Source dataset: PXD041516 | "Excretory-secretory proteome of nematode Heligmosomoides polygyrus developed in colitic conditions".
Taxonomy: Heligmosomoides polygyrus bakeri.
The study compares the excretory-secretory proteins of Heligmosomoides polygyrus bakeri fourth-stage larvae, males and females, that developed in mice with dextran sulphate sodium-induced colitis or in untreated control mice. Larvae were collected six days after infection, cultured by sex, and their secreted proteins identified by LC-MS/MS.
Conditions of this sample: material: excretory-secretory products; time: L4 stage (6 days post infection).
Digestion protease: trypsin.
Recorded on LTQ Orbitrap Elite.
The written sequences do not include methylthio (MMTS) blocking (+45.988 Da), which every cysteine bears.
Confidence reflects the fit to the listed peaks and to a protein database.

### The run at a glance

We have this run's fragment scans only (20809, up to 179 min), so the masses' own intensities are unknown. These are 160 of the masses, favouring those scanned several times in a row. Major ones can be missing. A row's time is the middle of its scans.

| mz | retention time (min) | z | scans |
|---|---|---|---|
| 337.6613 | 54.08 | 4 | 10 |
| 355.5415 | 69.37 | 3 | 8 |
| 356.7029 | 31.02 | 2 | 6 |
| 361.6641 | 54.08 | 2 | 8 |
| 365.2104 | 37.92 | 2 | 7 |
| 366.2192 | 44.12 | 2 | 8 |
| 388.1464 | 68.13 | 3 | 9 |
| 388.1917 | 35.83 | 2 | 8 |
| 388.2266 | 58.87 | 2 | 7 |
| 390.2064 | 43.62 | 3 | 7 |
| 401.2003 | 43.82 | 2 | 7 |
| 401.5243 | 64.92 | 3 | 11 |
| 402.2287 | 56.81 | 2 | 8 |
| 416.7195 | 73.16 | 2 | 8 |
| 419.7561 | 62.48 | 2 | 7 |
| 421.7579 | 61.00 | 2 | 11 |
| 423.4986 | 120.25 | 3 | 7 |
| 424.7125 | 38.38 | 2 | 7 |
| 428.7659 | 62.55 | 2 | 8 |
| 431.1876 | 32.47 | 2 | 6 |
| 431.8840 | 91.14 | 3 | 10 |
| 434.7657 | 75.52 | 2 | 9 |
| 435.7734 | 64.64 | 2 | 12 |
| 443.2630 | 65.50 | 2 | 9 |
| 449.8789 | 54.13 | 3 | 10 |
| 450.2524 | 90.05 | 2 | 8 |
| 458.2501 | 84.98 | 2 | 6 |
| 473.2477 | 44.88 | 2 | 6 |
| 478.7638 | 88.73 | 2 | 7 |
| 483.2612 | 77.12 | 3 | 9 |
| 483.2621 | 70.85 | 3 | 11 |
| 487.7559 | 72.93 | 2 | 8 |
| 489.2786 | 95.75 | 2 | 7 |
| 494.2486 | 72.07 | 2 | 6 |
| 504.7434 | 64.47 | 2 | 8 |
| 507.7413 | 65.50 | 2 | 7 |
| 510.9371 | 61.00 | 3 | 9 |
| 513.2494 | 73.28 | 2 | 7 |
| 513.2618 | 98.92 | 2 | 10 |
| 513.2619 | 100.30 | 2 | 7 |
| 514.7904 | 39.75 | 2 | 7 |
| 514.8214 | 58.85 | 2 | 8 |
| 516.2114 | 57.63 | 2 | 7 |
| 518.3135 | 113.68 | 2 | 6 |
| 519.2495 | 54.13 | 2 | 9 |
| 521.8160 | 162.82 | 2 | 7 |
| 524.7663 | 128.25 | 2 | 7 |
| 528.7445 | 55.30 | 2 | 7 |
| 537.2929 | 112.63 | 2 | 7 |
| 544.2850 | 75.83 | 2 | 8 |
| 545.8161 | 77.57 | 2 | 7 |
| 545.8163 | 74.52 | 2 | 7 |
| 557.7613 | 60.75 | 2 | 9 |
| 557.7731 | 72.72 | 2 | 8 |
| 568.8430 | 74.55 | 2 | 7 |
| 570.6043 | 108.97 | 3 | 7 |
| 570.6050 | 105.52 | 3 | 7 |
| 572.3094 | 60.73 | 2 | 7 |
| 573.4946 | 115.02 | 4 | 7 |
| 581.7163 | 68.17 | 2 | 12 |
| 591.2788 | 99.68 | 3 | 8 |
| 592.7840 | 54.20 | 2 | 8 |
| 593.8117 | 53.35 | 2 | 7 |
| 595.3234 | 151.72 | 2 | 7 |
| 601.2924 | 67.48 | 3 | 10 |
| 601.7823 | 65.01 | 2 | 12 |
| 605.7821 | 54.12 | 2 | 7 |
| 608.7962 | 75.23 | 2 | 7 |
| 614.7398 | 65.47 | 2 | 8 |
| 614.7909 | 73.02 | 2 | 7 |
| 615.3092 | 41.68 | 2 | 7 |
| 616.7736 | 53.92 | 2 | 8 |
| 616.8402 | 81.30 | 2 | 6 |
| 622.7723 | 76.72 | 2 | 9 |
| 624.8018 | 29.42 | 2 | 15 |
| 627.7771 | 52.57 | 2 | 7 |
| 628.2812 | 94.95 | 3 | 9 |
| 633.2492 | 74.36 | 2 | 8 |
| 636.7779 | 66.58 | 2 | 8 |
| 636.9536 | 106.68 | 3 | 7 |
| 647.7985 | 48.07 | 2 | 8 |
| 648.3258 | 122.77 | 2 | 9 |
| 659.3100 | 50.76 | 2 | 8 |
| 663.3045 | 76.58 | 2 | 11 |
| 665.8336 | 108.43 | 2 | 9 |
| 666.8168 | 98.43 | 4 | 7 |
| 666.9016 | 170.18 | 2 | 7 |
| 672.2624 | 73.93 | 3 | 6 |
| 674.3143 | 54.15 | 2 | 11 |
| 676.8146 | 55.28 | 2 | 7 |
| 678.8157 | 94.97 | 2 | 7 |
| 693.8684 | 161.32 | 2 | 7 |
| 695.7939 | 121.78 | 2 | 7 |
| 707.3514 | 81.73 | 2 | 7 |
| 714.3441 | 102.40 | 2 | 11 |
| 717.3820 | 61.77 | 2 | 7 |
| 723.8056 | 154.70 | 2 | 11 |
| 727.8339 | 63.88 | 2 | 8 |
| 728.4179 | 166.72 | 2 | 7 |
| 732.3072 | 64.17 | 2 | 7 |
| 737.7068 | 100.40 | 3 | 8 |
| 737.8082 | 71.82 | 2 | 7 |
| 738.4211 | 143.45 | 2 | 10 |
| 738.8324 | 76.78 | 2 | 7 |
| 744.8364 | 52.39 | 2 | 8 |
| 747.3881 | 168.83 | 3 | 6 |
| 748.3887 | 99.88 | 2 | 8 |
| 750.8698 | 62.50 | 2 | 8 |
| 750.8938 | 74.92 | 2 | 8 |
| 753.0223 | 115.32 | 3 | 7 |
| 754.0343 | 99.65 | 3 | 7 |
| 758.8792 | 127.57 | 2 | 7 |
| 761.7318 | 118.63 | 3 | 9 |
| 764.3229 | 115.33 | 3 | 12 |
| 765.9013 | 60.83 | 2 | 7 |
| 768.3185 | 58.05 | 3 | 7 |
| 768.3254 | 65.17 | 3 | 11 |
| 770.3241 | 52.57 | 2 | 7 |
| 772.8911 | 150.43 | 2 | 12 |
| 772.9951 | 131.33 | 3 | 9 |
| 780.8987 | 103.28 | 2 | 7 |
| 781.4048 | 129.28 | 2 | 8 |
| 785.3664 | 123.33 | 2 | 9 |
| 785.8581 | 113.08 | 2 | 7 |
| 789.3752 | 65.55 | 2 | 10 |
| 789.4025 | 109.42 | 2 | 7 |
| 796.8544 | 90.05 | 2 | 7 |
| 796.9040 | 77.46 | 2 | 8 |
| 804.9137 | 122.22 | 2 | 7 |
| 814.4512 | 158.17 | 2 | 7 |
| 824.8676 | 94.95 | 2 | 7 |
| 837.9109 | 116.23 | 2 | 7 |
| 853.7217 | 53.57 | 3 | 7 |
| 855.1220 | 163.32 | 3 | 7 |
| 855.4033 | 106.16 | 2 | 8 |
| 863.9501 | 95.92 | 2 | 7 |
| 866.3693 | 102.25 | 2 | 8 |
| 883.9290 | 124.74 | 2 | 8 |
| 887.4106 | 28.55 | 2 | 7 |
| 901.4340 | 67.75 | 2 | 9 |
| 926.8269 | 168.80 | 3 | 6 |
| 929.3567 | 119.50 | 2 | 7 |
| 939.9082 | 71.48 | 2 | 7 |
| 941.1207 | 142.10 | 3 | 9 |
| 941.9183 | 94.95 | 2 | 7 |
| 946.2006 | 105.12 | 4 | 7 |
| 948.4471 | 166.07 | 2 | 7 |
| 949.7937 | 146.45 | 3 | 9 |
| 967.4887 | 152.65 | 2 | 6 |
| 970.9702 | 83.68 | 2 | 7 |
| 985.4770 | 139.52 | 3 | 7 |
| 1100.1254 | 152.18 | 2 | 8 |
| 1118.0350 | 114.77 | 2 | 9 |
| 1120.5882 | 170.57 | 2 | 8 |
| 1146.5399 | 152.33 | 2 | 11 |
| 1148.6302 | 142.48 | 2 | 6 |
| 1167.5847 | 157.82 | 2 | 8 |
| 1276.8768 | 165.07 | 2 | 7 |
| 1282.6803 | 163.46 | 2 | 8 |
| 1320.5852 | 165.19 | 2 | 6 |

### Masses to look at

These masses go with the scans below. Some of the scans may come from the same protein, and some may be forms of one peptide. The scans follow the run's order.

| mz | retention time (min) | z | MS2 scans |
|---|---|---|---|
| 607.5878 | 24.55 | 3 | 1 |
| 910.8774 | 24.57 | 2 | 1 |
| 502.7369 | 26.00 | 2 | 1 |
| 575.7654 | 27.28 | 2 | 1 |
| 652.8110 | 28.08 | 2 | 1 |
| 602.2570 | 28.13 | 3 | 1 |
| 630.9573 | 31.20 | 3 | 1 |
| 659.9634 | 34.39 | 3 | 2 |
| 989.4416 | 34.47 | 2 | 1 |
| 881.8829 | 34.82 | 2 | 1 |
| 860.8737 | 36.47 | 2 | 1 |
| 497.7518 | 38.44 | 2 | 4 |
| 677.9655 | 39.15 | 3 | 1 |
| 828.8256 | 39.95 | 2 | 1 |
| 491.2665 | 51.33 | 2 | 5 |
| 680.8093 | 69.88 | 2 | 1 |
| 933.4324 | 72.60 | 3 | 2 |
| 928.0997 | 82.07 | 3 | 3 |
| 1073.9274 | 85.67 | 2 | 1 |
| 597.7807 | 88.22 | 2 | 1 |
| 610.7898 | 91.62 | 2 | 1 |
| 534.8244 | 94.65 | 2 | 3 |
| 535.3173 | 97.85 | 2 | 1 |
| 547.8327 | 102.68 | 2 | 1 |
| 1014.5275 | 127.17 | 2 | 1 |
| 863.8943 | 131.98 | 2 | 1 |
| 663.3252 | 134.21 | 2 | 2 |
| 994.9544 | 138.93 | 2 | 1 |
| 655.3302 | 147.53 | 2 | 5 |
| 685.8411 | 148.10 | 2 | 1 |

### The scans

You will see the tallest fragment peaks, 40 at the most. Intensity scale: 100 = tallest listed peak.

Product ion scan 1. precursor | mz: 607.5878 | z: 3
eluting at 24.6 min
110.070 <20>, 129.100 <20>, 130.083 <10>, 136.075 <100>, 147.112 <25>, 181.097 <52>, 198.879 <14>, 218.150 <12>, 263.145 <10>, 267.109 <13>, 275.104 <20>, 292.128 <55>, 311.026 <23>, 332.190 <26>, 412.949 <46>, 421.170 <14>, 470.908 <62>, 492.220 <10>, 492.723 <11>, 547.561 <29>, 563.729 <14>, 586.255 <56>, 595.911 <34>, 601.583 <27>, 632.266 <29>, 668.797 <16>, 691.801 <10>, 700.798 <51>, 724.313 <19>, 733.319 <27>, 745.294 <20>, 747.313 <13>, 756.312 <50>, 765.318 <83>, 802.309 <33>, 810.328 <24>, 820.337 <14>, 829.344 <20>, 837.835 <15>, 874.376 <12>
Top hit: YQEHTNTHDM(ox)TDNAK
Confidence: 99%
Peak assignments: 147.112 = y1; 218.150 = y2; 332.190 = y3; 810.328 = y7; 632.266 = y11++; 700.798 = y12++; 765.318 = y13++; 829.344 = y14++; 292.128 = b2; 421.170 = b3; 874.376 = b7; 563.729 = b9++; 745.294 = b12++; 802.309 = b13++; 837.835 = b14++; 129.100 = y1-H2O; 668.797 = y12-CH4SO++; 691.801 = y12-H2O++; 733.319 = y13-CH4SO++; 756.312 = y13-H2O++; 820.337 = y14-H2O++; 275.104 = b2-NH3; 586.255 = parent-CH4SO+++; 601.583 = parent-H2O+++; 267.109 = internal EH; 110.070 = immonium H; 136.075 = immonium Y

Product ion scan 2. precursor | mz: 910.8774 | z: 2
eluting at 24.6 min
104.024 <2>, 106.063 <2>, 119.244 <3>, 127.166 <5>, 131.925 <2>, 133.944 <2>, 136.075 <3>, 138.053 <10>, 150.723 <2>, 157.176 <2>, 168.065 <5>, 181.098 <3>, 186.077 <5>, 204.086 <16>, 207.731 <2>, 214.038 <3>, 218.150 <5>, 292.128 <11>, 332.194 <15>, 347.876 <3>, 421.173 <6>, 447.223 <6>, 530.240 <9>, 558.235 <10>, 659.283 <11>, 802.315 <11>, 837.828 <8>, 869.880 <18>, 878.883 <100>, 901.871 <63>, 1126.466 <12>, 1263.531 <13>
The same neutral mass as scan 1, at another charge and at about the same time. Recurring here: scan 1's b2, b3, b13++, b14++, y2 and y3.
Top hit: YQEHTNTHDM(ox)TDNAK
Confidence: 98%
Peak assignments: 218.150 = y2; 332.194 = y3; 447.223 = y4; 1263.531 = y11; 292.128 = b2; 421.173 = b3; 558.235 = b4; 659.283 = b5; 1126.466 = b9; 802.315 = b13++; 837.828 = b14++; 530.240 = a4; 878.883 = parent-CH4SO++; 901.871 = parent-H2O++; 136.075 = immonium Y

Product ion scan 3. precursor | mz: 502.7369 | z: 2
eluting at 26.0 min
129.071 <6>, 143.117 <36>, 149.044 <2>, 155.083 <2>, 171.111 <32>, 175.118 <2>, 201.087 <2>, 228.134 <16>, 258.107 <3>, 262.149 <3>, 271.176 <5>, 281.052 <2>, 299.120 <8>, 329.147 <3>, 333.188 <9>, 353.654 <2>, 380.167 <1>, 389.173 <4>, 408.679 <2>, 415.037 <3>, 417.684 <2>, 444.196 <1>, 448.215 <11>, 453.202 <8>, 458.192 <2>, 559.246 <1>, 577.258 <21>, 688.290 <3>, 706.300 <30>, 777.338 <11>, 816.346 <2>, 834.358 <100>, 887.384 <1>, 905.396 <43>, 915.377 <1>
Top hit: VAGAEEDASR
Confidence: 99%
Peak assignments: 175.118 = y1; 262.149 = y2; 333.188 = y3; 448.215 = y4; 577.258 = y5; 706.300 = y6; 353.654 = y6++; 777.338 = y7; 389.173 = y7++; 834.358 = y8; 417.684 = y8++; 905.396 = y9; 453.202 = y9++; 171.111 = b2; 228.134 = b3; 559.246 = y5-H2O; 688.290 = y6-H2O; 380.167 = y7-H2O++; 816.346 = y8-H2O; 408.679 = y8-H2O++; 887.384 = y9-H2O; 444.196 = y9-H2O++; 143.117 = a2; 201.087 = internal AE; 258.107 = internal GAE; 329.147 = internal AGAE

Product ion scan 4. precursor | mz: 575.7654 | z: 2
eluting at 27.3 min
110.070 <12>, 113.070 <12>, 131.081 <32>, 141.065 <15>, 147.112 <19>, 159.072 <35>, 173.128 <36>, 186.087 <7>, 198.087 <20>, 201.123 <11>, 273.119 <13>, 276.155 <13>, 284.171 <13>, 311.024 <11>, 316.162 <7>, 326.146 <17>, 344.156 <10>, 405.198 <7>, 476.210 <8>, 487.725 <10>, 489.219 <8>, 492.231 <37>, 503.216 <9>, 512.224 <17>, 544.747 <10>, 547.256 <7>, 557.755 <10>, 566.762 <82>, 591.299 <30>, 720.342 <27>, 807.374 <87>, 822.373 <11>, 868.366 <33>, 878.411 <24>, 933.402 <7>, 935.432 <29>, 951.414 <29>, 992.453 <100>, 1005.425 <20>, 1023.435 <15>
Top hit: GTGGASEVSEEK
Confidence: 99%
Peak assignments: 147.112 = y1; 276.155 = y2; 405.198 = y3; 492.231 = y4; 591.299 = y5; 720.342 = y6; 807.374 = y7; 878.411 = y8; 935.432 = y9; 992.453 = y10; 547.256 = y11++; 273.119 = b4; 344.156 = b5; 487.725 = y10-H2O++; 141.065 = b2-H2O; 198.087 = b3-H2O; 326.146 = b5-H2O; 131.081 = a2; 316.162 = a5; 566.762 = parent-H2O++; 186.087 = internal GGA

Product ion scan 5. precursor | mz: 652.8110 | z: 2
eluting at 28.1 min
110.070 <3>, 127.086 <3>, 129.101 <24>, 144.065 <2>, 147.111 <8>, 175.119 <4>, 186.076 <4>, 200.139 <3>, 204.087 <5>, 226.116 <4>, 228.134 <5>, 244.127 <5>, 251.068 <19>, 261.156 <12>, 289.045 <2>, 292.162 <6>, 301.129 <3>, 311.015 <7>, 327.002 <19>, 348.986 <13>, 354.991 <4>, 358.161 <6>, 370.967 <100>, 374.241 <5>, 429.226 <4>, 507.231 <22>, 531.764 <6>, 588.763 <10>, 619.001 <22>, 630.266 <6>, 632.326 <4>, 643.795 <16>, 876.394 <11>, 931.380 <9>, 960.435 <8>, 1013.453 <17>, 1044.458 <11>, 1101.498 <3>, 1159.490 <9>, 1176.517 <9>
Top hit: KYHEDEELNK
Confidence: 99%
Peak assignments: 147.111 = y1; 261.156 = y2; 374.241 = y3; 632.326 = y5; 876.394 = y7; 1013.453 = y8; 507.231 = y8++; 1176.517 = y9; 588.763 = y9++; 292.162 = b2; 429.226 = b3; 931.380 = b7; 1044.458 = b8; 129.101 = y1-H2O; 244.127 = y2-NH3; 1159.490 = y9-NH3; 110.070 = immonium H

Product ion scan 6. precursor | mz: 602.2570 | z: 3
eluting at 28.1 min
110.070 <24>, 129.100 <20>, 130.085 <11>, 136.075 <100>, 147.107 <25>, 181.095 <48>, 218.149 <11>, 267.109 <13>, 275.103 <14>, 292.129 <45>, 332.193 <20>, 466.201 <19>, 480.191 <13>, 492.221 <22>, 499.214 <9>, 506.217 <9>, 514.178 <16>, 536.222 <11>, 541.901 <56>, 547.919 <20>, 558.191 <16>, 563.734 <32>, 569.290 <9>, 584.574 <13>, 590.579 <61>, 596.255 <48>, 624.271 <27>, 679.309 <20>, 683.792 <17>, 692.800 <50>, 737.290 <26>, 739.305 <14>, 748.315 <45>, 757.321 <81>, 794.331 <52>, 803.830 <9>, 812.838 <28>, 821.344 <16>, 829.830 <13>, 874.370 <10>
Against scan 2, this peptide measures about 15.99 Da lighter. Recurring here: scan 2's b2, y2 and y3. Shifted by that mass, divided by the ion's charge: that scan's b14++ to 829.830.
Top hit: YQEHTNTHDMTDNAK
Confidence: 99%
Peak assignments: 218.149 = y2; 332.193 = y3; 679.309 = y6; 794.331 = y7; 466.201 = y8++; 624.271 = y11++; 692.800 = y12++; 757.321 = y13++; 821.344 = y14++; 292.129 = b2; 874.370 = b7; 506.217 = b8++; 563.734 = b9++; 737.290 = b12++; 829.830 = b14++; 130.085 = y1-NH3; 683.792 = y12-H2O++; 748.315 = y13-H2O++; 812.838 = y14-NH3++; 275.103 = b2-NH3; 596.255 = parent-H2O+++; 267.109 = internal EH; 110.070 = immonium H; 136.075 = immonium Y

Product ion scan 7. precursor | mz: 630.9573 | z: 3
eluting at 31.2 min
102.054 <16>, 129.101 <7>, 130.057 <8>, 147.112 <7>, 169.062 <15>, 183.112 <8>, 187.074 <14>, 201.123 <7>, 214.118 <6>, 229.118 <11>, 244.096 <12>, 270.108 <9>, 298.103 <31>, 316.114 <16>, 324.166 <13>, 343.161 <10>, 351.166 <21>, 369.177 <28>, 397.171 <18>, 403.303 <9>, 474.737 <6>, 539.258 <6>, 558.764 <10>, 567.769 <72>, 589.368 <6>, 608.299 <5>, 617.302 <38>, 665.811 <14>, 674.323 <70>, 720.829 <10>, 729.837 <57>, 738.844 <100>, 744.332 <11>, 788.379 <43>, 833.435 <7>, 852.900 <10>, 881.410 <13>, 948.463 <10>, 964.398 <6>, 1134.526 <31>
Top hit: EGEVENVGEDEDADKKK
Confidence: 99%
Peak assignments: 147.112 = y1; 403.303 = y3; 589.368 = y5; 833.435 = y7; 948.463 = y8; 474.737 = y8++; 539.258 = y9++; 1134.526 = y10; 567.769 = y10++; 617.302 = y11++; 674.323 = y12++; 738.844 = y13++; 788.379 = y14++; 852.900 = y15++; 881.410 = y16++; 187.074 = b2; 316.114 = b3; 129.101 = y1-H2O; 558.764 = y10-H2O++; 608.299 = y11-H2O++; 665.811 = y12-NH3++; 729.837 = y13-H2O++; 169.062 = b2-H2O; 298.103 = b3-H2O; 397.171 = b4-H2O; 102.054 = a1; 201.123 = internal EV-CO; 214.118 = internal NV; 229.118 = internal EV; 343.161 = internal VEN

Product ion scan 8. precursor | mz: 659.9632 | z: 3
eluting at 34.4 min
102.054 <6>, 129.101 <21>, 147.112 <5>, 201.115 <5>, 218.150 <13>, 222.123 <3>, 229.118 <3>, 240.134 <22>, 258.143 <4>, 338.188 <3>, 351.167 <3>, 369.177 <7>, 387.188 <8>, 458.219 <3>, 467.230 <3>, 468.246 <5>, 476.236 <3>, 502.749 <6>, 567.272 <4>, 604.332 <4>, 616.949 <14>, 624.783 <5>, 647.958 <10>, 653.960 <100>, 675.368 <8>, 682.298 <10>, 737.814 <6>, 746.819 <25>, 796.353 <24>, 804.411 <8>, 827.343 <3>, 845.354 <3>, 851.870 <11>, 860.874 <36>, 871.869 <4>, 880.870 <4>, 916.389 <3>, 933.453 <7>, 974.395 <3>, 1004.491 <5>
Top hit: EKEVEDDEAEEAKEEAK
Confidence: 99%
Peak assignments: 147.112 = y1; 218.150 = y2; 476.236 = y4; 604.332 = y5; 675.368 = y6; 338.188 = y6++; 804.411 = y7; 933.453 = y8; 467.230 = y8++; 1004.491 = y9; 502.749 = y9++; 567.272 = y10++; 624.783 = y11++; 682.298 = y12++; 746.819 = y13++; 796.353 = y14++; 860.874 = y15++; 616.949 = y16+++; 258.143 = b2; 387.188 = b3; 845.354 = b7; 974.395 = b8; 880.870 = b15++; 916.389 = b16++; 129.101 = y1-H2O; 737.814 = y13-H2O++; 851.870 = y15-H2O++; 240.134 = b2-H2O; 369.177 = b3-H2O; 468.246 = b4-H2O; 827.343 = b7-H2O; 871.869 = b15-H2O++; 102.054 = a1; 653.960 = parent-H2O+++; 229.118 = internal EV

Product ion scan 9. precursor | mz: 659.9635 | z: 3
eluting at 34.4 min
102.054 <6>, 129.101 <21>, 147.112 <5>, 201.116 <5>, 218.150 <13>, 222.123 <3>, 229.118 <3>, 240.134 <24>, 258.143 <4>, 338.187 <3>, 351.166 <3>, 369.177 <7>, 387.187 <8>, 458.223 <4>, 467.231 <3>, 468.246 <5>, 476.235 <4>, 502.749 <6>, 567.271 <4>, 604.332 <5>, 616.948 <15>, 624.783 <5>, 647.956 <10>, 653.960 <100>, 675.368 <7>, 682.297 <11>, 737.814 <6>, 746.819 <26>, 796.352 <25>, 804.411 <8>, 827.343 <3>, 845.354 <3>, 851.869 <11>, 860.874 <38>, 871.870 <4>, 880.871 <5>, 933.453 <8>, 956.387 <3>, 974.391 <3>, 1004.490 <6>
Same precursor as scan 8 and at about the same time. The peaks in common include scan 8's y9++, y10++, y11++, y12++, y13++, y14++, y15++ and y16+++.
Top hit: EKEVEDDEAEEAKEEAK
Confidence: 99%
Peak assignments: 147.112 = y1; 218.150 = y2; 476.235 = y4; 604.332 = y5; 675.368 = y6; 338.187 = y6++; 804.411 = y7; 933.453 = y8; 467.231 = y8++; 1004.490 = y9; 502.749 = y9++; 567.271 = y10++; 624.783 = y11++; 682.297 = y12++; 746.819 = y13++; 796.352 = y14++; 860.874 = y15++; 616.948 = y16+++; 258.143 = b2; 387.187 = b3; 845.354 = b7; 974.391 = b8; 880.871 = b15++; 129.101 = y1-H2O; 458.223 = y4-H2O; 737.814 = y13-H2O++; 851.869 = y15-H2O++; 240.134 = b2-H2O; 369.177 = b3-H2O; 468.246 = b4-H2O; 827.343 = b7-H2O; 956.387 = b8-H2O; 871.870 = b15-H2O++; 102.054 = a1; 653.960 = parent-H2O+++; 229.118 = internal EV

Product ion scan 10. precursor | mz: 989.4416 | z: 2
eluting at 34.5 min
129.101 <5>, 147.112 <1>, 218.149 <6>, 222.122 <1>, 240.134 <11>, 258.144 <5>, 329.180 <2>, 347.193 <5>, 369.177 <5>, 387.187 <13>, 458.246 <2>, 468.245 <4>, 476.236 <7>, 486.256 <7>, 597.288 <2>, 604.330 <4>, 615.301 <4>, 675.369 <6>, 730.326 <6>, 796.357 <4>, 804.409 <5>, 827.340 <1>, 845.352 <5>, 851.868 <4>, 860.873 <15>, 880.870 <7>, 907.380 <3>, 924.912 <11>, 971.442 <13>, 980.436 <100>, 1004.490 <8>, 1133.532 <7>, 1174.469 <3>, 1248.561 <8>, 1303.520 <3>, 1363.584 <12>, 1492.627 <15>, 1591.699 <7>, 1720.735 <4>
Same neutral mass as scan 9, in a different charge state and at about the same time. Shared peaks include scan 9's y2, y4, y5, y6, y7, y9, y14++ and y15++.
Top hit: EKEVEDDEAEEAKEEAK
Confidence: 99%
Peak assignments: 147.112 = y1; 218.149 = y2; 347.193 = y3; 476.236 = y4; 604.330 = y5; 675.369 = y6; 804.409 = y7; 1004.490 = y9; 1133.532 = y10; 1248.561 = y11; 1363.584 = y12; 1492.627 = y13; 1591.699 = y14; 796.357 = y14++; 1720.735 = y15; 860.873 = y15++; 924.912 = y16++; 258.144 = b2; 387.187 = b3; 486.256 = b4; 615.301 = b5; 730.326 = b6; 845.352 = b7; 1174.469 = b10; 1303.520 = b11; 880.870 = b15++; 129.101 = y1-H2O; 329.180 = y3-H2O; 851.868 = y15-H2O++; 240.134 = b2-H2O; 369.177 = b3-H2O; 468.245 = b4-H2O; 597.288 = b5-H2O; 827.340 = b7-H2O; 907.380 = b16-H2O++; 980.436 = parent-H2O++

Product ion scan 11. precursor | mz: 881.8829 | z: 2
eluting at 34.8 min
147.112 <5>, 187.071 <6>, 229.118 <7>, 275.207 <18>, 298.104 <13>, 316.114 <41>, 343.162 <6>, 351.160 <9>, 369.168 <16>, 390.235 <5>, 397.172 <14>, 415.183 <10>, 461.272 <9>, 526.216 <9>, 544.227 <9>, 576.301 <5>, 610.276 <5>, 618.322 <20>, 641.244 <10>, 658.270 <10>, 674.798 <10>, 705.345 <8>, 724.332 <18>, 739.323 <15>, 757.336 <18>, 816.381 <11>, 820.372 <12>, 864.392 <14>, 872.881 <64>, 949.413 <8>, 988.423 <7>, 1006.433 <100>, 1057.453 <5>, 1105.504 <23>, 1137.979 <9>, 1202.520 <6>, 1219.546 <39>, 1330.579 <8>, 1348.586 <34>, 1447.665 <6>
Relative to scan 7, this peptide measures about 128.10 Da lighter. Shared peaks include scan 7's b2, b3 and y1. Shifted by that mass: that scan's y3 to 275.207 (y2 here), y5 to 461.272 (y4 here), y7 to 705.345 (y6 here), y8 to 820.372 (y7 here), y10 to 1006.433 (y9 here).
Top hit: EGEVENVGEDEDADKK
Confidence: 99%
Peak assignments: 147.112 = y1; 275.207 = y2; 390.235 = y3; 461.272 = y4; 576.301 = y5; 705.345 = y6; 820.372 = y7; 949.413 = y8; 1006.433 = y9; 1105.504 = y10; 1219.546 = y11; 610.276 = y11++; 1348.586 = y12; 674.798 = y12++; 1447.665 = y13; 724.332 = y13++; 187.071 = b2; 316.114 = b3; 415.183 = b4; 544.227 = b5; 658.270 = b6; 757.336 = b7; 988.423 = y9-H2O; 1202.520 = y11-NH3; 1330.579 = y12-H2O; 298.104 = b3-H2O; 397.172 = b4-H2O; 526.216 = b5-H2O; 641.244 = b6-NH3; 739.323 = b7-H2O; 872.881 = parent-H2O++; 229.118 = internal EV; 343.162 = internal VEN

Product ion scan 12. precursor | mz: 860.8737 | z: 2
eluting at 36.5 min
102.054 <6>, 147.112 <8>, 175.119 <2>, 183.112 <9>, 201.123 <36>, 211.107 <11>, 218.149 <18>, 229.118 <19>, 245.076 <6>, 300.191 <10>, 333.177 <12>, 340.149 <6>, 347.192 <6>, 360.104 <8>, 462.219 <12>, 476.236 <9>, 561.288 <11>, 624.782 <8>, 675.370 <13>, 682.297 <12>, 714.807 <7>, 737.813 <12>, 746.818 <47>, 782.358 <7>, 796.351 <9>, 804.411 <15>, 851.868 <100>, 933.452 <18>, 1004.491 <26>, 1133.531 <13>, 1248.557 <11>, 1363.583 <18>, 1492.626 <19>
Compared with scan 8, this peptide measures about 257.13 Da lighter. Recurring here: scan 8's y6, y7, y8, y9, y11++, y12++, y13++ and y14++. Moved by the same mass: that scan's y5 to 347.192 (y3 here).
Top hit: EVEDDEAEEAKEEAK
Confidence: 99%
Peak assignments: 147.112 = y1; 218.149 = y2; 347.192 = y3; 476.236 = y4; 675.370 = y6; 804.411 = y7; 933.452 = y8; 1004.491 = y9; 1133.531 = y10; 1248.557 = y11; 624.782 = y11++; 1363.583 = y12; 682.297 = y12++; 1492.626 = y13; 746.818 = y13++; 796.351 = y14++; 229.118 = b2; 737.813 = y13-H2O++; 211.107 = b2-H2O; 340.149 = b3-H2O; 102.054 = a1; 201.123 = a2; 851.868 = parent-H2O++; 245.076 = internal ED; 360.104 = internal EDD

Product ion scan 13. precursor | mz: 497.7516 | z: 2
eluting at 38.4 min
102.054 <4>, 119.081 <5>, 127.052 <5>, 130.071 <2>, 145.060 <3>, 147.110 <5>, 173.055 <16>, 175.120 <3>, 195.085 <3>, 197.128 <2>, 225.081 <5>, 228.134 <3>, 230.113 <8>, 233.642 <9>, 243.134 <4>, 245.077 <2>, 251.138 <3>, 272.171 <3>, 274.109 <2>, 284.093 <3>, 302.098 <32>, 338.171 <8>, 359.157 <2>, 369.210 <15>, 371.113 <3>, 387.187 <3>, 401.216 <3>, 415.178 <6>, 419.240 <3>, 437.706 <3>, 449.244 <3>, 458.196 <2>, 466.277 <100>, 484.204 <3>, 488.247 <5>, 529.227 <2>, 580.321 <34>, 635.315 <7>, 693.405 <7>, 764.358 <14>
Top hit: GDELNPPPR
Confidence: 99%
Peak assignments: 175.120 = y1; 272.171 = y2; 466.277 = y4; 233.642 = y4++; 580.321 = y5; 693.405 = y6; 173.055 = b2; 302.098 = b3; 415.178 = b4; 529.227 = b5; 145.060 = a2; 387.187 = a4; 228.134 = internal LN; 243.134 = internal EL; 245.077 = internal DE; 102.054 = immonium E

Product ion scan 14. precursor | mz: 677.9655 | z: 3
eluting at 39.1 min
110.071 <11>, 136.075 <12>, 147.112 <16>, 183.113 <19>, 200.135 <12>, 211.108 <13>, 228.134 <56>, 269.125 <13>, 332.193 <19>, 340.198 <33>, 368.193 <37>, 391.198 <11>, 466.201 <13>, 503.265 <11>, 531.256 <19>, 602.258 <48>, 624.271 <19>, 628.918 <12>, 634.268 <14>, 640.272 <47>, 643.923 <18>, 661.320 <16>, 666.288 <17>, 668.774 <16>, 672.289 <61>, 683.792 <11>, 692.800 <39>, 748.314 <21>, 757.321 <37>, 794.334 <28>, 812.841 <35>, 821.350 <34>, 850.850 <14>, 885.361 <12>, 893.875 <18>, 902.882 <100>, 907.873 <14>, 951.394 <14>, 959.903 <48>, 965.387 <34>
Compared with scan 6, this peptide measures about 227.13 Da heavier. Shared peaks include that scan's y3, y7, y8++, y11++, y12++, y13++ and y14++. Shifted by that mass, divided by the ion's charge: that scan's b12++ to 850.850 (b14++ here).
Top hit: LNYQEHTNTHDMTDNAK
Confidence: 99%
Peak assignments: 147.112 = y1; 332.193 = y3; 794.334 = y7; 466.201 = y8++; 624.271 = y11++; 692.800 = y12++; 757.321 = y13++; 821.350 = y14++; 902.882 = y15++; 602.258 = y15+++; 959.903 = y16++; 640.272 = y16+++; 228.134 = b2; 391.198 = b3; 850.850 = b14++; 907.873 = b15++; 683.792 = y12-H2O++; 748.314 = y13-H2O++; 812.841 = y14-NH3++; 893.875 = y15-H2O++; 951.394 = y16-NH3++; 211.108 = b2-NH3; 672.289 = parent-NH3+++; 110.071 = immonium H; 136.075 = immonium Y

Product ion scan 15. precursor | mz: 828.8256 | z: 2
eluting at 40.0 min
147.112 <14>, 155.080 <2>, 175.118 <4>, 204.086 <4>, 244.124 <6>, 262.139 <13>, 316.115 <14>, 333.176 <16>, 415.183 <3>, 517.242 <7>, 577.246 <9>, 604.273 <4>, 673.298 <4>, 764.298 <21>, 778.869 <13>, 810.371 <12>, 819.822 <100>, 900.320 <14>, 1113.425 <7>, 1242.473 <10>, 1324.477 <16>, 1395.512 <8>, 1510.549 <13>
Relative to scan 11, the neutral mass is about 106.11 Da lighter. The peaks in common include that scan's b3, b4 and y1. Shifted by that mass: scan 11's y9 to 900.320 (y8 here), y11 to 1113.425 (y10 here), y12 to 1242.473 (y11 here).
Top hit: EGEVENVGEDEDADK, carrying a sodium ion in place of a proton (+21.982 Da) at an undetermined site
Confidence: 90%
Peak assignments: 147.112 = y1; 262.139 = y2; 333.176 = y3; 577.246 = y5; 900.320 = y8; 1113.425 = y10; 1242.473 = y11; 764.298 = y14++; 316.115 = b3; 415.183 = b4; 1324.477 = b12; 1395.512 = b13; 1510.549 = b14; 244.124 = y2-H2O; 819.822 = parent-H2O++

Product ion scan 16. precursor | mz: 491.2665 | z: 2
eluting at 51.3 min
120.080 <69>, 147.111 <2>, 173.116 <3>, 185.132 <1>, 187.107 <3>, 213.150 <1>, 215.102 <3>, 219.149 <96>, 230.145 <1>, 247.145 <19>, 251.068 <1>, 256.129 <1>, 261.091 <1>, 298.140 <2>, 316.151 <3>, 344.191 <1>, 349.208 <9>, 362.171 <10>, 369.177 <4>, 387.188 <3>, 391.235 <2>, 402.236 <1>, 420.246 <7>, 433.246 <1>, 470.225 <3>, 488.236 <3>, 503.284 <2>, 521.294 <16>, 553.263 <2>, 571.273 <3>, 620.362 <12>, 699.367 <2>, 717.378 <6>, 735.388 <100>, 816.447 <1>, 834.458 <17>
Top hit: FVDVTATTK
Confidence: 99%
Peak assignments: 147.111 = y1; 349.208 = y3; 420.246 = y4; 521.294 = y5; 620.362 = y6; 735.388 = y7; 834.458 = y8; 247.145 = b2; 362.171 = b3; 402.236 = y4-H2O; 503.284 = y5-H2O; 717.378 = y7-H2O; 816.447 = y8-H2O; 219.149 = a2; 187.107 = internal VD-CO; 215.102 = internal VD; 298.140 = internal DVT-H2O; 316.151 = internal DVT; 387.188 = internal DVTA; 120.080 = immonium F

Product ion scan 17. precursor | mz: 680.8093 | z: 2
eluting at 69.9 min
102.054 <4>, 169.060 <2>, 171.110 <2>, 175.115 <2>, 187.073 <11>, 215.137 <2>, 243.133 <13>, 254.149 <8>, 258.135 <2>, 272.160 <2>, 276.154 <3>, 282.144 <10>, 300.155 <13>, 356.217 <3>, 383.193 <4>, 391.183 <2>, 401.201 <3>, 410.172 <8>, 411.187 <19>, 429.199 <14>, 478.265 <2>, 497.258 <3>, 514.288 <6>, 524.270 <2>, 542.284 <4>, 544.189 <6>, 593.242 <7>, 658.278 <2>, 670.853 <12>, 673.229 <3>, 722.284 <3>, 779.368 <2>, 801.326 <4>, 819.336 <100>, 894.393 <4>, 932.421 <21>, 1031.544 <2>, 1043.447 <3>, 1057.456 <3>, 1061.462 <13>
Top hit: EGLELPESDDEK
Confidence: 99%
Peak assignments: 276.154 = y2; 391.183 = y3; 593.242 = y5; 722.284 = y6; 819.336 = y7; 410.172 = y7++; 932.421 = y8; 1061.462 = y9; 187.073 = b2; 300.155 = b3; 429.199 = b4; 542.284 = b5; 801.326 = y7-H2O; 1043.447 = y9-H2O; 169.060 = b2-H2O; 282.144 = b3-H2O; 411.187 = b4-H2O; 524.270 = b5-H2O; 102.054 = a1; 272.160 = a3; 401.201 = a4; 514.288 = a5; 215.137 = internal LE-CO; 243.133 = internal LE; 356.217 = internal LEL; 544.189 = internal PESDD; 673.229 = internal PESDDE

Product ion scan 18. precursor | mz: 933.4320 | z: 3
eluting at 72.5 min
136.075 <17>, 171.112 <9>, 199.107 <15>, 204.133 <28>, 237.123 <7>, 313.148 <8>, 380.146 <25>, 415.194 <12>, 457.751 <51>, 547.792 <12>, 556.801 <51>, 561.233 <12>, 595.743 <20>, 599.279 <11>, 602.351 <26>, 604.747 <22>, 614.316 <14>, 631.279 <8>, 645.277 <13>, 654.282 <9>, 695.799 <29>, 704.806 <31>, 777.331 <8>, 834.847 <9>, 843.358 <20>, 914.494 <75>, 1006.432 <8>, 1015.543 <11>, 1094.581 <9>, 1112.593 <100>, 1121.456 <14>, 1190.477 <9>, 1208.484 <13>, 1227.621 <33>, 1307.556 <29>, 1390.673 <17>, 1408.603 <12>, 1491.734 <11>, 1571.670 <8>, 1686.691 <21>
Top hit: EERPSPM(ox)YDSVTYDPTPNTPTTVGK
Confidence: 99%
Peak assignments: 204.133 = y2; 602.351 = y6; 914.494 = y9; 457.751 = y9++; 1015.543 = y10; 1112.593 = y11; 556.801 = y11++; 1227.621 = y12; 614.316 = y12++; 1390.673 = y13; 1491.734 = y14; 415.194 = b3; 599.279 = b5; 1006.432 = b8; 1121.456 = b9; 561.233 = b9++; 1208.484 = b10; 604.747 = b10++; 1307.556 = b11; 654.282 = b11++; 1408.603 = b12; 704.806 = b12++; 1571.670 = b13; 1686.691 = b14; 1094.581 = y11-H2O; 547.792 = y11-H2O++; 1190.477 = b10-H2O; 595.743 = b10-H2O++; 645.277 = b11-H2O++; 695.799 = b12-H2O++; 777.331 = b13-H2O++; 834.847 = b14-H2O++; 171.112 = internal PT-CO; 199.107 = internal PT; 313.148 = internal TPN; 380.146 = internal TYD; 136.075 = immonium Y

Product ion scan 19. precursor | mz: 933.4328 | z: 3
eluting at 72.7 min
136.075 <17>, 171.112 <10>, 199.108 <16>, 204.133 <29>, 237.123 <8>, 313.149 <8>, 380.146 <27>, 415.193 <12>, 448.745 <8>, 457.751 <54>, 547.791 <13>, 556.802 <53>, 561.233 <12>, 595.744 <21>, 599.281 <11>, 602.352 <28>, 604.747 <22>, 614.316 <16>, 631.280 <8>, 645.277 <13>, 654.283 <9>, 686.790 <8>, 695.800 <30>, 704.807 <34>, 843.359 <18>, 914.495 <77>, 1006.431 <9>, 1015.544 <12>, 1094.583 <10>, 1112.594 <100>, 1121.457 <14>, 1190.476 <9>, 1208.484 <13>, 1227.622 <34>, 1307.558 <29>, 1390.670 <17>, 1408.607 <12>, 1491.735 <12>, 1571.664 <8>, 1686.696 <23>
The same precursor as scan 18 and at about the same time. Shared peaks include that scan's y9, y9++, y10, y11, y11++, y12, y12++ and y14.
Top hit: EERPSPM(ox)YDSVTYDPTPNTPTTVGK
Confidence: 99%
Peak assignments: 204.133 = y2; 602.352 = y6; 914.495 = y9; 457.751 = y9++; 1015.544 = y10; 1112.594 = y11; 556.802 = y11++; 1227.622 = y12; 614.316 = y12++; 1491.735 = y14; 415.193 = b3; 599.281 = b5; 843.359 = b7; 1006.431 = b8; 1121.457 = b9; 561.233 = b9++; 1208.484 = b10; 604.747 = b10++; 1307.558 = b11; 654.283 = b11++; 1408.607 = b12; 704.807 = b12++; 1571.664 = b13; 1686.696 = b14; 448.745 = y9-H2O++; 1094.583 = y11-H2O; 547.791 = y11-H2O++; 1190.476 = b10-H2O; 595.744 = b10-H2O++; 645.277 = b11-H2O++; 695.800 = b12-H2O++; 171.112 = internal PT-CO; 199.108 = internal PT; 313.149 = internal TPN; 380.146 = internal TYD; 136.075 = immonium Y

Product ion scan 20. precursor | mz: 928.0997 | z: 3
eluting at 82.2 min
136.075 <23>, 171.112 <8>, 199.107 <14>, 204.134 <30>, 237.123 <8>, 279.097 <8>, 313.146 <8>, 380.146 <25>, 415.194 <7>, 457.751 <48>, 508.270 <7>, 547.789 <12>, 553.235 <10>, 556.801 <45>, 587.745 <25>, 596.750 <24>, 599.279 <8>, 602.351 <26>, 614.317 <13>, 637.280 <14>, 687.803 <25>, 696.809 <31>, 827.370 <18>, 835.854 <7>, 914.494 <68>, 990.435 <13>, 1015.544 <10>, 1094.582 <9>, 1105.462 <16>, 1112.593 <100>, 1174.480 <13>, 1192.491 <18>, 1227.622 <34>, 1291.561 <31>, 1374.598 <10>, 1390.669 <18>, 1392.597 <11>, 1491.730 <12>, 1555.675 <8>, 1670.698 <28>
Against scan 18, the neutral mass is about 16.00 Da lighter. The peaks in common include scan 18's y9, y9++, y10, y11, y11++, y12, y12++ and y14. Shifted by that mass, divided by the ion's charge: scan 18's b8 to 990.435, b9 to 1105.462, b9++ to 553.235, b10 to 1192.491, b10++ to 596.750.
Top hit: EERPSPMYDSVTYDPTPNTPTTVGK
Confidence: 99%
Peak assignments: 204.134 = y2; 602.351 = y6; 914.494 = y9; 457.751 = y9++; 1015.544 = y10; 508.270 = y10++; 1112.593 = y11; 556.801 = y11++; 1227.622 = y12; 614.317 = y12++; 1491.730 = y14; 415.194 = b3; 599.279 = b5; 827.370 = b7; 990.435 = b8; 1105.462 = b9; 553.235 = b9++; 1192.491 = b10; 596.750 = b10++; 1291.561 = b11; 696.809 = b12++; 1555.675 = b13; 1670.698 = b14; 835.854 = b14++; 1094.582 = y11-H2O; 1174.480 = b10-H2O; 587.745 = b10-H2O++; 637.280 = b11-H2O++; 1374.598 = b12-H2O; 687.803 = b12-H2O++; 171.112 = internal PT-CO; 199.107 = internal PT; 279.097 = internal YD; 380.146 = internal TYD; 136.075 = immonium Y

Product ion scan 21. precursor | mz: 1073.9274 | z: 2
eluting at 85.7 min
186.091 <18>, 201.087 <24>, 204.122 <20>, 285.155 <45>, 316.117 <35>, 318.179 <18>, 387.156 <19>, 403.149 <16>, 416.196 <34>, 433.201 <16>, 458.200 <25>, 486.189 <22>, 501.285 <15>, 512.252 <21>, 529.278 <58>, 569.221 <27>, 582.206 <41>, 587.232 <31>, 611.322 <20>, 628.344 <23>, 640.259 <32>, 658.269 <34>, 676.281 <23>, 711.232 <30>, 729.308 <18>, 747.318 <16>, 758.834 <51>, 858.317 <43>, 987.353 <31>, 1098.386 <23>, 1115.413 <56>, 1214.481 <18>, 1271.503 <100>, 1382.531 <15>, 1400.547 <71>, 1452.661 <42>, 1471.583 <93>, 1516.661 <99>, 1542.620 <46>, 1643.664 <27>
Top hit: AEDSTTAAEGVQEFECDNGK
Confidence: 99%
Peak assignments: 318.179 = y3; 433.201 = y4; 582.206 = y5; 711.232 = y6; 858.317 = y7; 987.353 = y8; 1115.413 = y9; 1214.481 = y10; 1271.503 = y11; 1400.547 = y12; 1471.583 = y13; 1542.620 = y14; 1643.664 = y15; 201.087 = b2; 316.117 = b3; 403.149 = b4; 676.281 = b7; 747.318 = b8; 1098.386 = y9-NH3; 1382.531 = y12-H2O; 486.189 = b5-H2O; 587.232 = b6-H2O; 658.269 = b7-H2O; 729.308 = b8-H2O; 285.155 = internal GVQ

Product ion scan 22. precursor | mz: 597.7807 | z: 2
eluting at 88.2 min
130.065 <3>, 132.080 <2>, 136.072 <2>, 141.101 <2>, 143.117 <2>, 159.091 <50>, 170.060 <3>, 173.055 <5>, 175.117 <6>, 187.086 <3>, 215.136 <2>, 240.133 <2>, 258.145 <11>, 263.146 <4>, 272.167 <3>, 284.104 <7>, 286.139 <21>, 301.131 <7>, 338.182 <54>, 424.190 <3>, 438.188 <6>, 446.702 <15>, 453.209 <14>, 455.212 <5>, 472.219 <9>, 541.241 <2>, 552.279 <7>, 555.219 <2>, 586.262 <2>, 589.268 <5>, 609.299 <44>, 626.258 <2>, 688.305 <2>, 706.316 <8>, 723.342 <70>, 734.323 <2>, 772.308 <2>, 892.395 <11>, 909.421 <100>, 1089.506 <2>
Top hit: DGIWNGVDYR
Confidence: 99%
Peak assignments: 175.117 = y1; 338.182 = y2; 453.209 = y3; 552.279 = y4; 609.299 = y5; 723.342 = y6; 909.421 = y7; 455.212 = y7++; 173.055 = b2; 286.139 = b3; 472.219 = b4; 586.262 = b5; 706.316 = y6-NH3; 892.395 = y7-NH3; 446.702 = y7-NH3++; 626.258 = b6-NH3; 258.145 = a3; 589.268 = parent-NH3++; 301.131 = internal WN; 159.091 = immonium W

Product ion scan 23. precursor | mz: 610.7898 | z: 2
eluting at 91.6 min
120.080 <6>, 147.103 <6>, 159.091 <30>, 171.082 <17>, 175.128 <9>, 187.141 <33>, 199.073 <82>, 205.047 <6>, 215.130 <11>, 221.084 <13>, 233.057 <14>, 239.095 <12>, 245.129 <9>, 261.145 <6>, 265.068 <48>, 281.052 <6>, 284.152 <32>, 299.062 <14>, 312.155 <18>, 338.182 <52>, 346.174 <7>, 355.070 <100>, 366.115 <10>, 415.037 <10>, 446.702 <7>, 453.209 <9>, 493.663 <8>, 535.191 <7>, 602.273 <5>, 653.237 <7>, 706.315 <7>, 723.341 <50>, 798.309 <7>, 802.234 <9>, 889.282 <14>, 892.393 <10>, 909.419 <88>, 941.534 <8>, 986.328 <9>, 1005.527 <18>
Against scan 22, this peptide measures about 26.02 Da heavier. Shared peaks include that scan's y2, y3, y6 and y7. Shifted by that mass: that scan's b2 to 199.073, b3 to 312.155.
Top hit: (+26)-DGIWNGVDYR
Confidence: 85%
Lower-ranked matches: something else (prob. 15%)
Peak assignments: 338.182 = y2; 453.209 = y3; 723.341 = y6; 909.419 = y7; 199.073 = b2; 312.155 = b3; 706.315 = y6-NH3; 892.393 = y7-NH3; 446.702 = y7-NH3++; 602.273 = parent-NH3++; 159.091 = immonium W

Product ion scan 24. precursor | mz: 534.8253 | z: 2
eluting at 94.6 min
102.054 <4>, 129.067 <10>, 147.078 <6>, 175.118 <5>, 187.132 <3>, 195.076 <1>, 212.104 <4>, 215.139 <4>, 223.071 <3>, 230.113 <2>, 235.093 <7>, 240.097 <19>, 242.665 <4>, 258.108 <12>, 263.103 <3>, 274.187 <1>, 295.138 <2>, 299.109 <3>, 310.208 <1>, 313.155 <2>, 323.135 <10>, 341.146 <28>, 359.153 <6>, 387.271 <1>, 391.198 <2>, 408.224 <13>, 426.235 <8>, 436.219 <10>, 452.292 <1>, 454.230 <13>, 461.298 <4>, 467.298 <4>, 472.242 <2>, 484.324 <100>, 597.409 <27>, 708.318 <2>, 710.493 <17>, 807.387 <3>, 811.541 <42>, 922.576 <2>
Top hit: EQTLIPIVR
Confidence: 99%
Peak assignments: 175.118 = y1; 274.187 = y2; 387.271 = y3; 484.324 = y4; 242.665 = y4++; 597.409 = y5; 710.493 = y6; 811.541 = y7; 258.108 = b2; 359.153 = b3; 472.242 = b4; 467.298 = y4-NH3; 922.576 = y8-NH3; 461.298 = y8-H2O++; 240.097 = b2-H2O; 341.146 = b3-H2O; 454.230 = b4-H2O; 102.054 = a1; 230.113 = a2; 215.139 = internal TL

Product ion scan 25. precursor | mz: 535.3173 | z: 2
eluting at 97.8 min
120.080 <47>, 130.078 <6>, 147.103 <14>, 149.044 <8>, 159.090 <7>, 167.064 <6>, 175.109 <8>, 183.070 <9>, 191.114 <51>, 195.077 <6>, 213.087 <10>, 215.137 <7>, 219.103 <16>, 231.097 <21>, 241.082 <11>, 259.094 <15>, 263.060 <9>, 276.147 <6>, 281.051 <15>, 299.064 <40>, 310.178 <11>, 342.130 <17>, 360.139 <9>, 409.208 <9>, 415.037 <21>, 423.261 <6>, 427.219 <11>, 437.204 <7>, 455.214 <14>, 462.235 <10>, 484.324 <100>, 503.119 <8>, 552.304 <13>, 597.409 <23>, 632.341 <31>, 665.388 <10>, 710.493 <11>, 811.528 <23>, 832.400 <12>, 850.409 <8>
Relative to scan 24, this peptide measures about 0.98 Da heavier. Shared peaks include that scan's y4, y5 and y6. Moved by the same mass: that scan's b2 to 259.094, b3 to 360.139.
Top hit: EQ(deam)TLIPIVR
Confidence: 98%
Peak assignments: 484.324 = y4; 597.409 = y5; 710.493 = y6; 259.094 = b2; 360.139 = b3; 241.082 = b2-H2O; 342.130 = b3-H2O; 455.214 = b4-H2O; 231.097 = a2

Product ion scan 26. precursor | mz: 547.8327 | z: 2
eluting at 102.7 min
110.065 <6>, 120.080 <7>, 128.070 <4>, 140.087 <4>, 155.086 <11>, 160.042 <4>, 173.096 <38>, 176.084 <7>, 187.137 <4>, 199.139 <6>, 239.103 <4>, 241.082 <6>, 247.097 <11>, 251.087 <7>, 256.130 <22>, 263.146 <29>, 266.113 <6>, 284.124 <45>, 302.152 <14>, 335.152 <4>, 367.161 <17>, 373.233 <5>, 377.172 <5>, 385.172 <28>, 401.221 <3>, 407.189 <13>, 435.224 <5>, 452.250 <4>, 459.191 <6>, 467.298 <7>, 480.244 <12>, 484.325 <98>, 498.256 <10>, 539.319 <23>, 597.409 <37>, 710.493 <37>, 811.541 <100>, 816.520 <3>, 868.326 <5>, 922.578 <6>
Relative to scan 24, the neutral mass is about 26.01 Da heavier. Shared peaks include that scan's y4, y5, y6 and y7. Moved by the same mass: that scan's b2 to 284.124, b3 to 385.172, b4 to 498.256.
Top hit: (+26)-EQTLIPIVR
Confidence: 90%
Peak assignments: 484.325 = y4; 597.409 = y5; 710.493 = y6; 811.541 = y7; 284.124 = b2; 385.172 = b3; 498.256 = b4; 467.298 = y4-NH3; 922.578 = y8-NH3; 266.113 = b2-H2O; 367.161 = b3-H2O; 480.244 = b4-H2O; 128.070 = a1; 256.130 = a2; 539.319 = parent-NH3++

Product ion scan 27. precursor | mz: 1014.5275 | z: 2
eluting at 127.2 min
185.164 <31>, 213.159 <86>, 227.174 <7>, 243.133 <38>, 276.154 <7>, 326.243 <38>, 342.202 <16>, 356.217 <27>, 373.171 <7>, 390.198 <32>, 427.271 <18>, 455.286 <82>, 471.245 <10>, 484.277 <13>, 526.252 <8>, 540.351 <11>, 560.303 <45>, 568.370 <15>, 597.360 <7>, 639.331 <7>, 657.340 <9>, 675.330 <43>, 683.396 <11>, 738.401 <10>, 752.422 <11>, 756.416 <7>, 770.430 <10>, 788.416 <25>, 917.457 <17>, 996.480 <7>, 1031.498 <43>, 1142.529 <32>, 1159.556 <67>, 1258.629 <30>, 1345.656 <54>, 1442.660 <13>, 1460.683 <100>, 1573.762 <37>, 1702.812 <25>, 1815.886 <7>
Top hit: VLIEIDSVQNEIDGLNEK
Confidence: 99%
Peak assignments: 276.154 = y2; 390.198 = y3; 560.303 = y5; 675.330 = y6; 788.416 = y7; 917.457 = y8; 1031.498 = y9; 1159.556 = y10; 1258.629 = y11; 1345.656 = y12; 1460.683 = y13; 1573.762 = y14; 1702.812 = y15; 1815.886 = y16; 213.159 = b2; 326.243 = b3; 455.286 = b4; 568.370 = b5; 683.396 = b6; 770.430 = b7; 373.171 = y3-NH3; 1142.529 = y10-NH3; 752.422 = b7-H2O; 185.164 = a2; 227.174 = internal LI; 243.133 = internal IE; 356.217 = internal LIE; 471.245 = internal IEID

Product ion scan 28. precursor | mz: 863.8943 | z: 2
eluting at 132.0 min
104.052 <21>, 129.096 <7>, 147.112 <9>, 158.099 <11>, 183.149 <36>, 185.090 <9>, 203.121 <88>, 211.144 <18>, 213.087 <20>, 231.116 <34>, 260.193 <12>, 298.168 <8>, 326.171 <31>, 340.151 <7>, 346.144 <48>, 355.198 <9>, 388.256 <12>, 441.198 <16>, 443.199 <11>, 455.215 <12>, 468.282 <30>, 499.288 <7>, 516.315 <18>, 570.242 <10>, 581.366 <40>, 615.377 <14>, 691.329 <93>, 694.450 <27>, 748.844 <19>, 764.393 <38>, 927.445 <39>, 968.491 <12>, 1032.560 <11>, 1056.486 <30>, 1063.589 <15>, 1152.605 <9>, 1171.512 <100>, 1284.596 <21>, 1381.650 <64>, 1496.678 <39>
Top hit: MVDPIDEYCVQQLK
Confidence: 99%
Peak assignments: 147.112 = y1; 388.256 = y3; 516.315 = y4; 927.445 = y7; 1056.486 = y8; 1171.512 = y9; 1284.596 = y10; 1381.650 = y11; 691.329 = y11++; 1496.678 = y12; 748.844 = y12++; 231.116 = b2; 346.144 = b3; 443.199 = b4; 499.288 = y4-NH3; 203.121 = a2; 183.149 = internal PI-CO; 185.090 = internal DP-CO; 211.144 = internal PI; 213.087 = internal DP; 326.171 = internal DPI; 441.198 = internal DPID; 455.215 = internal PIDE; 104.052 = immonium M

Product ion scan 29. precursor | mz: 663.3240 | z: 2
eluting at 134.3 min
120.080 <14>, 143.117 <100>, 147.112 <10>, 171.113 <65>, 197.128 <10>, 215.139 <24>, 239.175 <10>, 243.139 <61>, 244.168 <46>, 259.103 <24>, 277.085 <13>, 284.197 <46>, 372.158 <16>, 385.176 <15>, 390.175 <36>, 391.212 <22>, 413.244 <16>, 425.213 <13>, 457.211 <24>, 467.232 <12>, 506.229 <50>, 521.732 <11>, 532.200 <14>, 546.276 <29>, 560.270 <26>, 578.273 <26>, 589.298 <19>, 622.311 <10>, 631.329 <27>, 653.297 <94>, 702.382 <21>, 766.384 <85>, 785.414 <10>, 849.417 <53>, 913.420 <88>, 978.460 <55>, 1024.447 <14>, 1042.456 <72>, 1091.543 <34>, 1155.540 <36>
Top hit: GILEM(ox)LFDM(ox)PK
Confidence: 75%
Lower-ranked matches: GLLEM(ox)LFDM(ox)PK (prob. 15%)
I/L variants: identical fragment masses.
Peak assignments for the first candidate: 147.112 = y1; 244.168 = y2; 506.229 = y4; 653.297 = y5; 766.384 = y6; 913.420 = y7; 457.211 = y7++; 1042.456 = y8; 521.732 = y8++; 1155.540 = y9; 578.273 = y9++; 171.113 = b2; 284.197 = b3; 413.244 = b4; 560.270 = b5; 589.298 = y5-CH4SO; 702.382 = y6-CH4SO; 849.417 = y7-CH4SO; 425.213 = y7-CH4SO++; 978.460 = y8-CH4SO; 1024.447 = y8-H2O; 1091.543 = y9-CH4SO; 546.276 = y9-CH4SO++; 143.117 = a2; 631.329 = parent-CH4SO++; 277.085 = internal EM(ox); 120.080 = immonium F

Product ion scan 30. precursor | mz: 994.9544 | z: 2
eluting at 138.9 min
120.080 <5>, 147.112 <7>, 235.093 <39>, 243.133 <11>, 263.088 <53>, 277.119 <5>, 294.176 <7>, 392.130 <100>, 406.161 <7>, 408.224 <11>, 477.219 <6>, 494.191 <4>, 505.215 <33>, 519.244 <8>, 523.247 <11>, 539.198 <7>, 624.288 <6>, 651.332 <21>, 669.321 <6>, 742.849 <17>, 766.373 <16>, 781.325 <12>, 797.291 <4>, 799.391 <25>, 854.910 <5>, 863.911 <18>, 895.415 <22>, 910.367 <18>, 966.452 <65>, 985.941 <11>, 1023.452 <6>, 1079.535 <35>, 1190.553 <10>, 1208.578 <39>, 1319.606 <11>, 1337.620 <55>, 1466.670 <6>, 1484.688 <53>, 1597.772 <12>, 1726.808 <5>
Top hit: CLELFEEIAEDKDNFK
Confidence: 99%
Peak assignments: 147.112 = y1; 408.224 = y3; 523.247 = y4; 766.373 = y6; 895.415 = y7; 966.452 = y8; 1079.535 = y9; 1208.578 = y10; 1337.620 = y11; 1484.688 = y12; 742.849 = y12++; 1597.772 = y13; 799.391 = y13++; 1726.808 = y14; 863.911 = y14++; 263.088 = b2; 392.130 = b3; 505.215 = b4; 781.325 = b6; 910.367 = b7; 1023.452 = b8; 1319.606 = y11-H2O; 854.910 = y14-H2O++; 235.093 = a2; 477.219 = a4; 985.941 = parent-H2O++; 243.133 = internal LE; 277.119 = internal FE; 406.161 = internal FEE; 519.244 = internal ELFE; 120.080 = immonium F

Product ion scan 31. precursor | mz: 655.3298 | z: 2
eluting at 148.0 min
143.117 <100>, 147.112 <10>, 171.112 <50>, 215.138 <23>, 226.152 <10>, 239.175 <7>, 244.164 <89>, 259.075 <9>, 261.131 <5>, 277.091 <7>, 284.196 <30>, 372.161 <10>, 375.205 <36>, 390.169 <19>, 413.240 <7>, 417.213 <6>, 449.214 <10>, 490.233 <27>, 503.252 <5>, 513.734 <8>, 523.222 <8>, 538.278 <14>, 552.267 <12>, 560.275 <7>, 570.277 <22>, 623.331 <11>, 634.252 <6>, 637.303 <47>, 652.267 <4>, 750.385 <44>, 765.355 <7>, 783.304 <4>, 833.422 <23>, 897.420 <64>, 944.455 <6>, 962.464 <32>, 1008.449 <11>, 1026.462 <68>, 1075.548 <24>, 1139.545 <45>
Top hit: GILEM(ox)LFDMPK
Confidence: 80%
Lower-ranked matches: GLLEM(ox)LFDMPK (prob. 20%)
I/L variants: identical fragment masses.
Peak assignments for the first candidate: 147.112 = y1; 244.164 = y2; 375.205 = y3; 490.233 = y4; 637.303 = y5; 750.385 = y6; 897.420 = y7; 449.214 = y7++; 1026.462 = y8; 513.734 = y8++; 1139.545 = y9; 570.277 = y9++; 171.112 = b2; 284.196 = b3; 413.240 = b4; 560.275 = b5; 833.422 = y7-CH4SO; 417.213 = y7-CH4SO++; 962.464 = y8-CH4SO; 1008.449 = y8-H2O; 1075.548 = y9-CH4SO; 538.278 = y9-CH4SO++; 143.117 = a2; 623.331 = parent-CH4SO++; 372.161 = internal LEM(ox)-H2O; 390.169 = internal LEM(ox); 503.252 = internal ILEM(ox); 523.222 = internal M(ox)LFD

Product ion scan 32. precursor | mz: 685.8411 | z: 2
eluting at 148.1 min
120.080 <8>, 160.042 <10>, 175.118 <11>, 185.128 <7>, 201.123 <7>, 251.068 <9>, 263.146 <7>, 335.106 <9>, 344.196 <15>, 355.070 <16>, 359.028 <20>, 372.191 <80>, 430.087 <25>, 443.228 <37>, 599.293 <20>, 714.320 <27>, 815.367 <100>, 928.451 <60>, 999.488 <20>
Top hit: (pyro)-QFLALTDNFYR
Confidence: 99%
Peak assignments: 175.118 = y1; 599.293 = y4; 714.320 = y5; 815.367 = y6; 928.451 = y7; 999.488 = y8; 372.191 = b3; 443.228 = b4; 344.196 = a3; 185.128 = internal LA; 120.080 = immonium F

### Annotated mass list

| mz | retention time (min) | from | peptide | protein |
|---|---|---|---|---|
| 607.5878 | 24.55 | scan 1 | YQEHTNTHDM(ox)TDNAK | Endoribonuclease (A0A183FVF8) |
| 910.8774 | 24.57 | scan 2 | YQEHTNTHDM(ox)TDNAK | Endoribonuclease (A0A183FVF8) |
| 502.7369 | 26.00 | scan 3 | VAGAEEDASR | Heat shock protein 90 (A0A183FL08) |
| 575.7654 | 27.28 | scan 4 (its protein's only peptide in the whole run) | GTGGASEVSEEK | Calponin-like protein OV9M (A0A3P7XGY9) (rests on one peptide) |
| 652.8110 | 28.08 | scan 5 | KYHEDEELNK | Heat shock protein 90 (A0A183FL08) |
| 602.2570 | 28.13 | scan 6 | YQEHTNTHDMTDNAK | Endoribonuclease (A0A183FVF8) |
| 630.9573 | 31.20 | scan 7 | EGEVENVGEDEDADKKK | Heat shock protein 90 (A0A183FL08) |
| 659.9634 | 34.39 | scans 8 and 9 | EKEVEDDEAEEAKEEAK | Heat shock protein 90 (A0A183FL08) |
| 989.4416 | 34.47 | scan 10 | EKEVEDDEAEEAKEEAK | Heat shock protein 90 (A0A183FL08) |
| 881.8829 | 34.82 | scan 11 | EGEVENVGEDEDADKK | Heat shock protein 90 (A0A183FL08) |
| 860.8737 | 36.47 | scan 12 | EVEDDEAEEAKEEAK | Heat shock protein 90 (A0A183FL08) |
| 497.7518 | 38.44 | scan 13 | GDELNPPPR | ARI |
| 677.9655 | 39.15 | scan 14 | LNYQEHTNTHDMTDNAK | Endoribonuclease (A0A183FVF8) |
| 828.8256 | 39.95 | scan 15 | EGEVENVGEDEDADK, carrying a sodium ion in place of a proton (+21.982 Da) at an undetermined site | Heat shock protein 90 (A0A183FL08) |
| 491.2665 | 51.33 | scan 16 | FVDVTATTK | ARI |
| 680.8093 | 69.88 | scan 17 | EGLELPESDDEK | Heat shock protein 90 (A0A183FL08) |
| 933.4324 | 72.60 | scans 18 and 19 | EERPSPM(ox)YDSVTYDPTPNTPTTVGK | ARI |
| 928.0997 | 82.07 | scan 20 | EERPSPMYDSVTYDPTPNTPTTVGK | ARI |
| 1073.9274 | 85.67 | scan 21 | AEDSTTAAEGVQEFECDNGK | ARI |
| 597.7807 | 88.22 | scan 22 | DGIWNGVDYR | ARI |
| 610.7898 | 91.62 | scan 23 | (+26)-DGIWNGVDYR | ARI |
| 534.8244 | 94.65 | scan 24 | EQTLIPIVR | ARI |
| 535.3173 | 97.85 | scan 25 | EQ(deam)TLIPIVR | ARI |
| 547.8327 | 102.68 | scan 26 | (+26)-EQTLIPIVR | ARI |
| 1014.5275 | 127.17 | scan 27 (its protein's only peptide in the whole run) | VLIEIDSVQNEIDGLNEK | Protein SET (A0A3P8DST4) (rests on one peptide) |
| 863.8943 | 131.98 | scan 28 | MVDPIDEYCVQQLK | Heat shock protein 90 (A0A183FL08) |
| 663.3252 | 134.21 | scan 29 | GILEM(ox)LFDM(ox)PK (I or L uncertain) | ARI |
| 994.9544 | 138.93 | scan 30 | CLELFEEIAEDKDNFK | Heat shock protein 90 (A0A183FL08) |
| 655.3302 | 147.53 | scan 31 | GILEM(ox)LFDMPK (I or L uncertain) | ARI |
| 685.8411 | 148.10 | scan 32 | (pyro)-QFLALTDNFYR | Endoribonuclease (A0A183FVF8) |

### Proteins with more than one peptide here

- Scans 1, 2, 6, 14 and 32: 3 peptides of Endoribonuclease (HPBE_LOCUS12292, A0A183FVF8). These scans cover residues 52-68 and 85-95 of its 181 residues.
- Scans 3, 5, 7, 8, 9, 10, 11, 12, 15, 17, 28 and 30: 10 peptides of Heat shock protein 90 (HPBE_LOCUS7885, A0A183FL08). These scans cover residues 220-253, 262-271, 399-414, 500-513, 526-537 and 697-706 of its 711 residues.
- Scans 13, 16, 18, 19, 20, 21, 22, 23, 24, 25, 26, 29 and 31: 7 peptides of Alarmin release inhibitor (ARI, A0A3P7XL18). These scans cover residues 129-174, 224-250 and 269-288 of its 297 residues.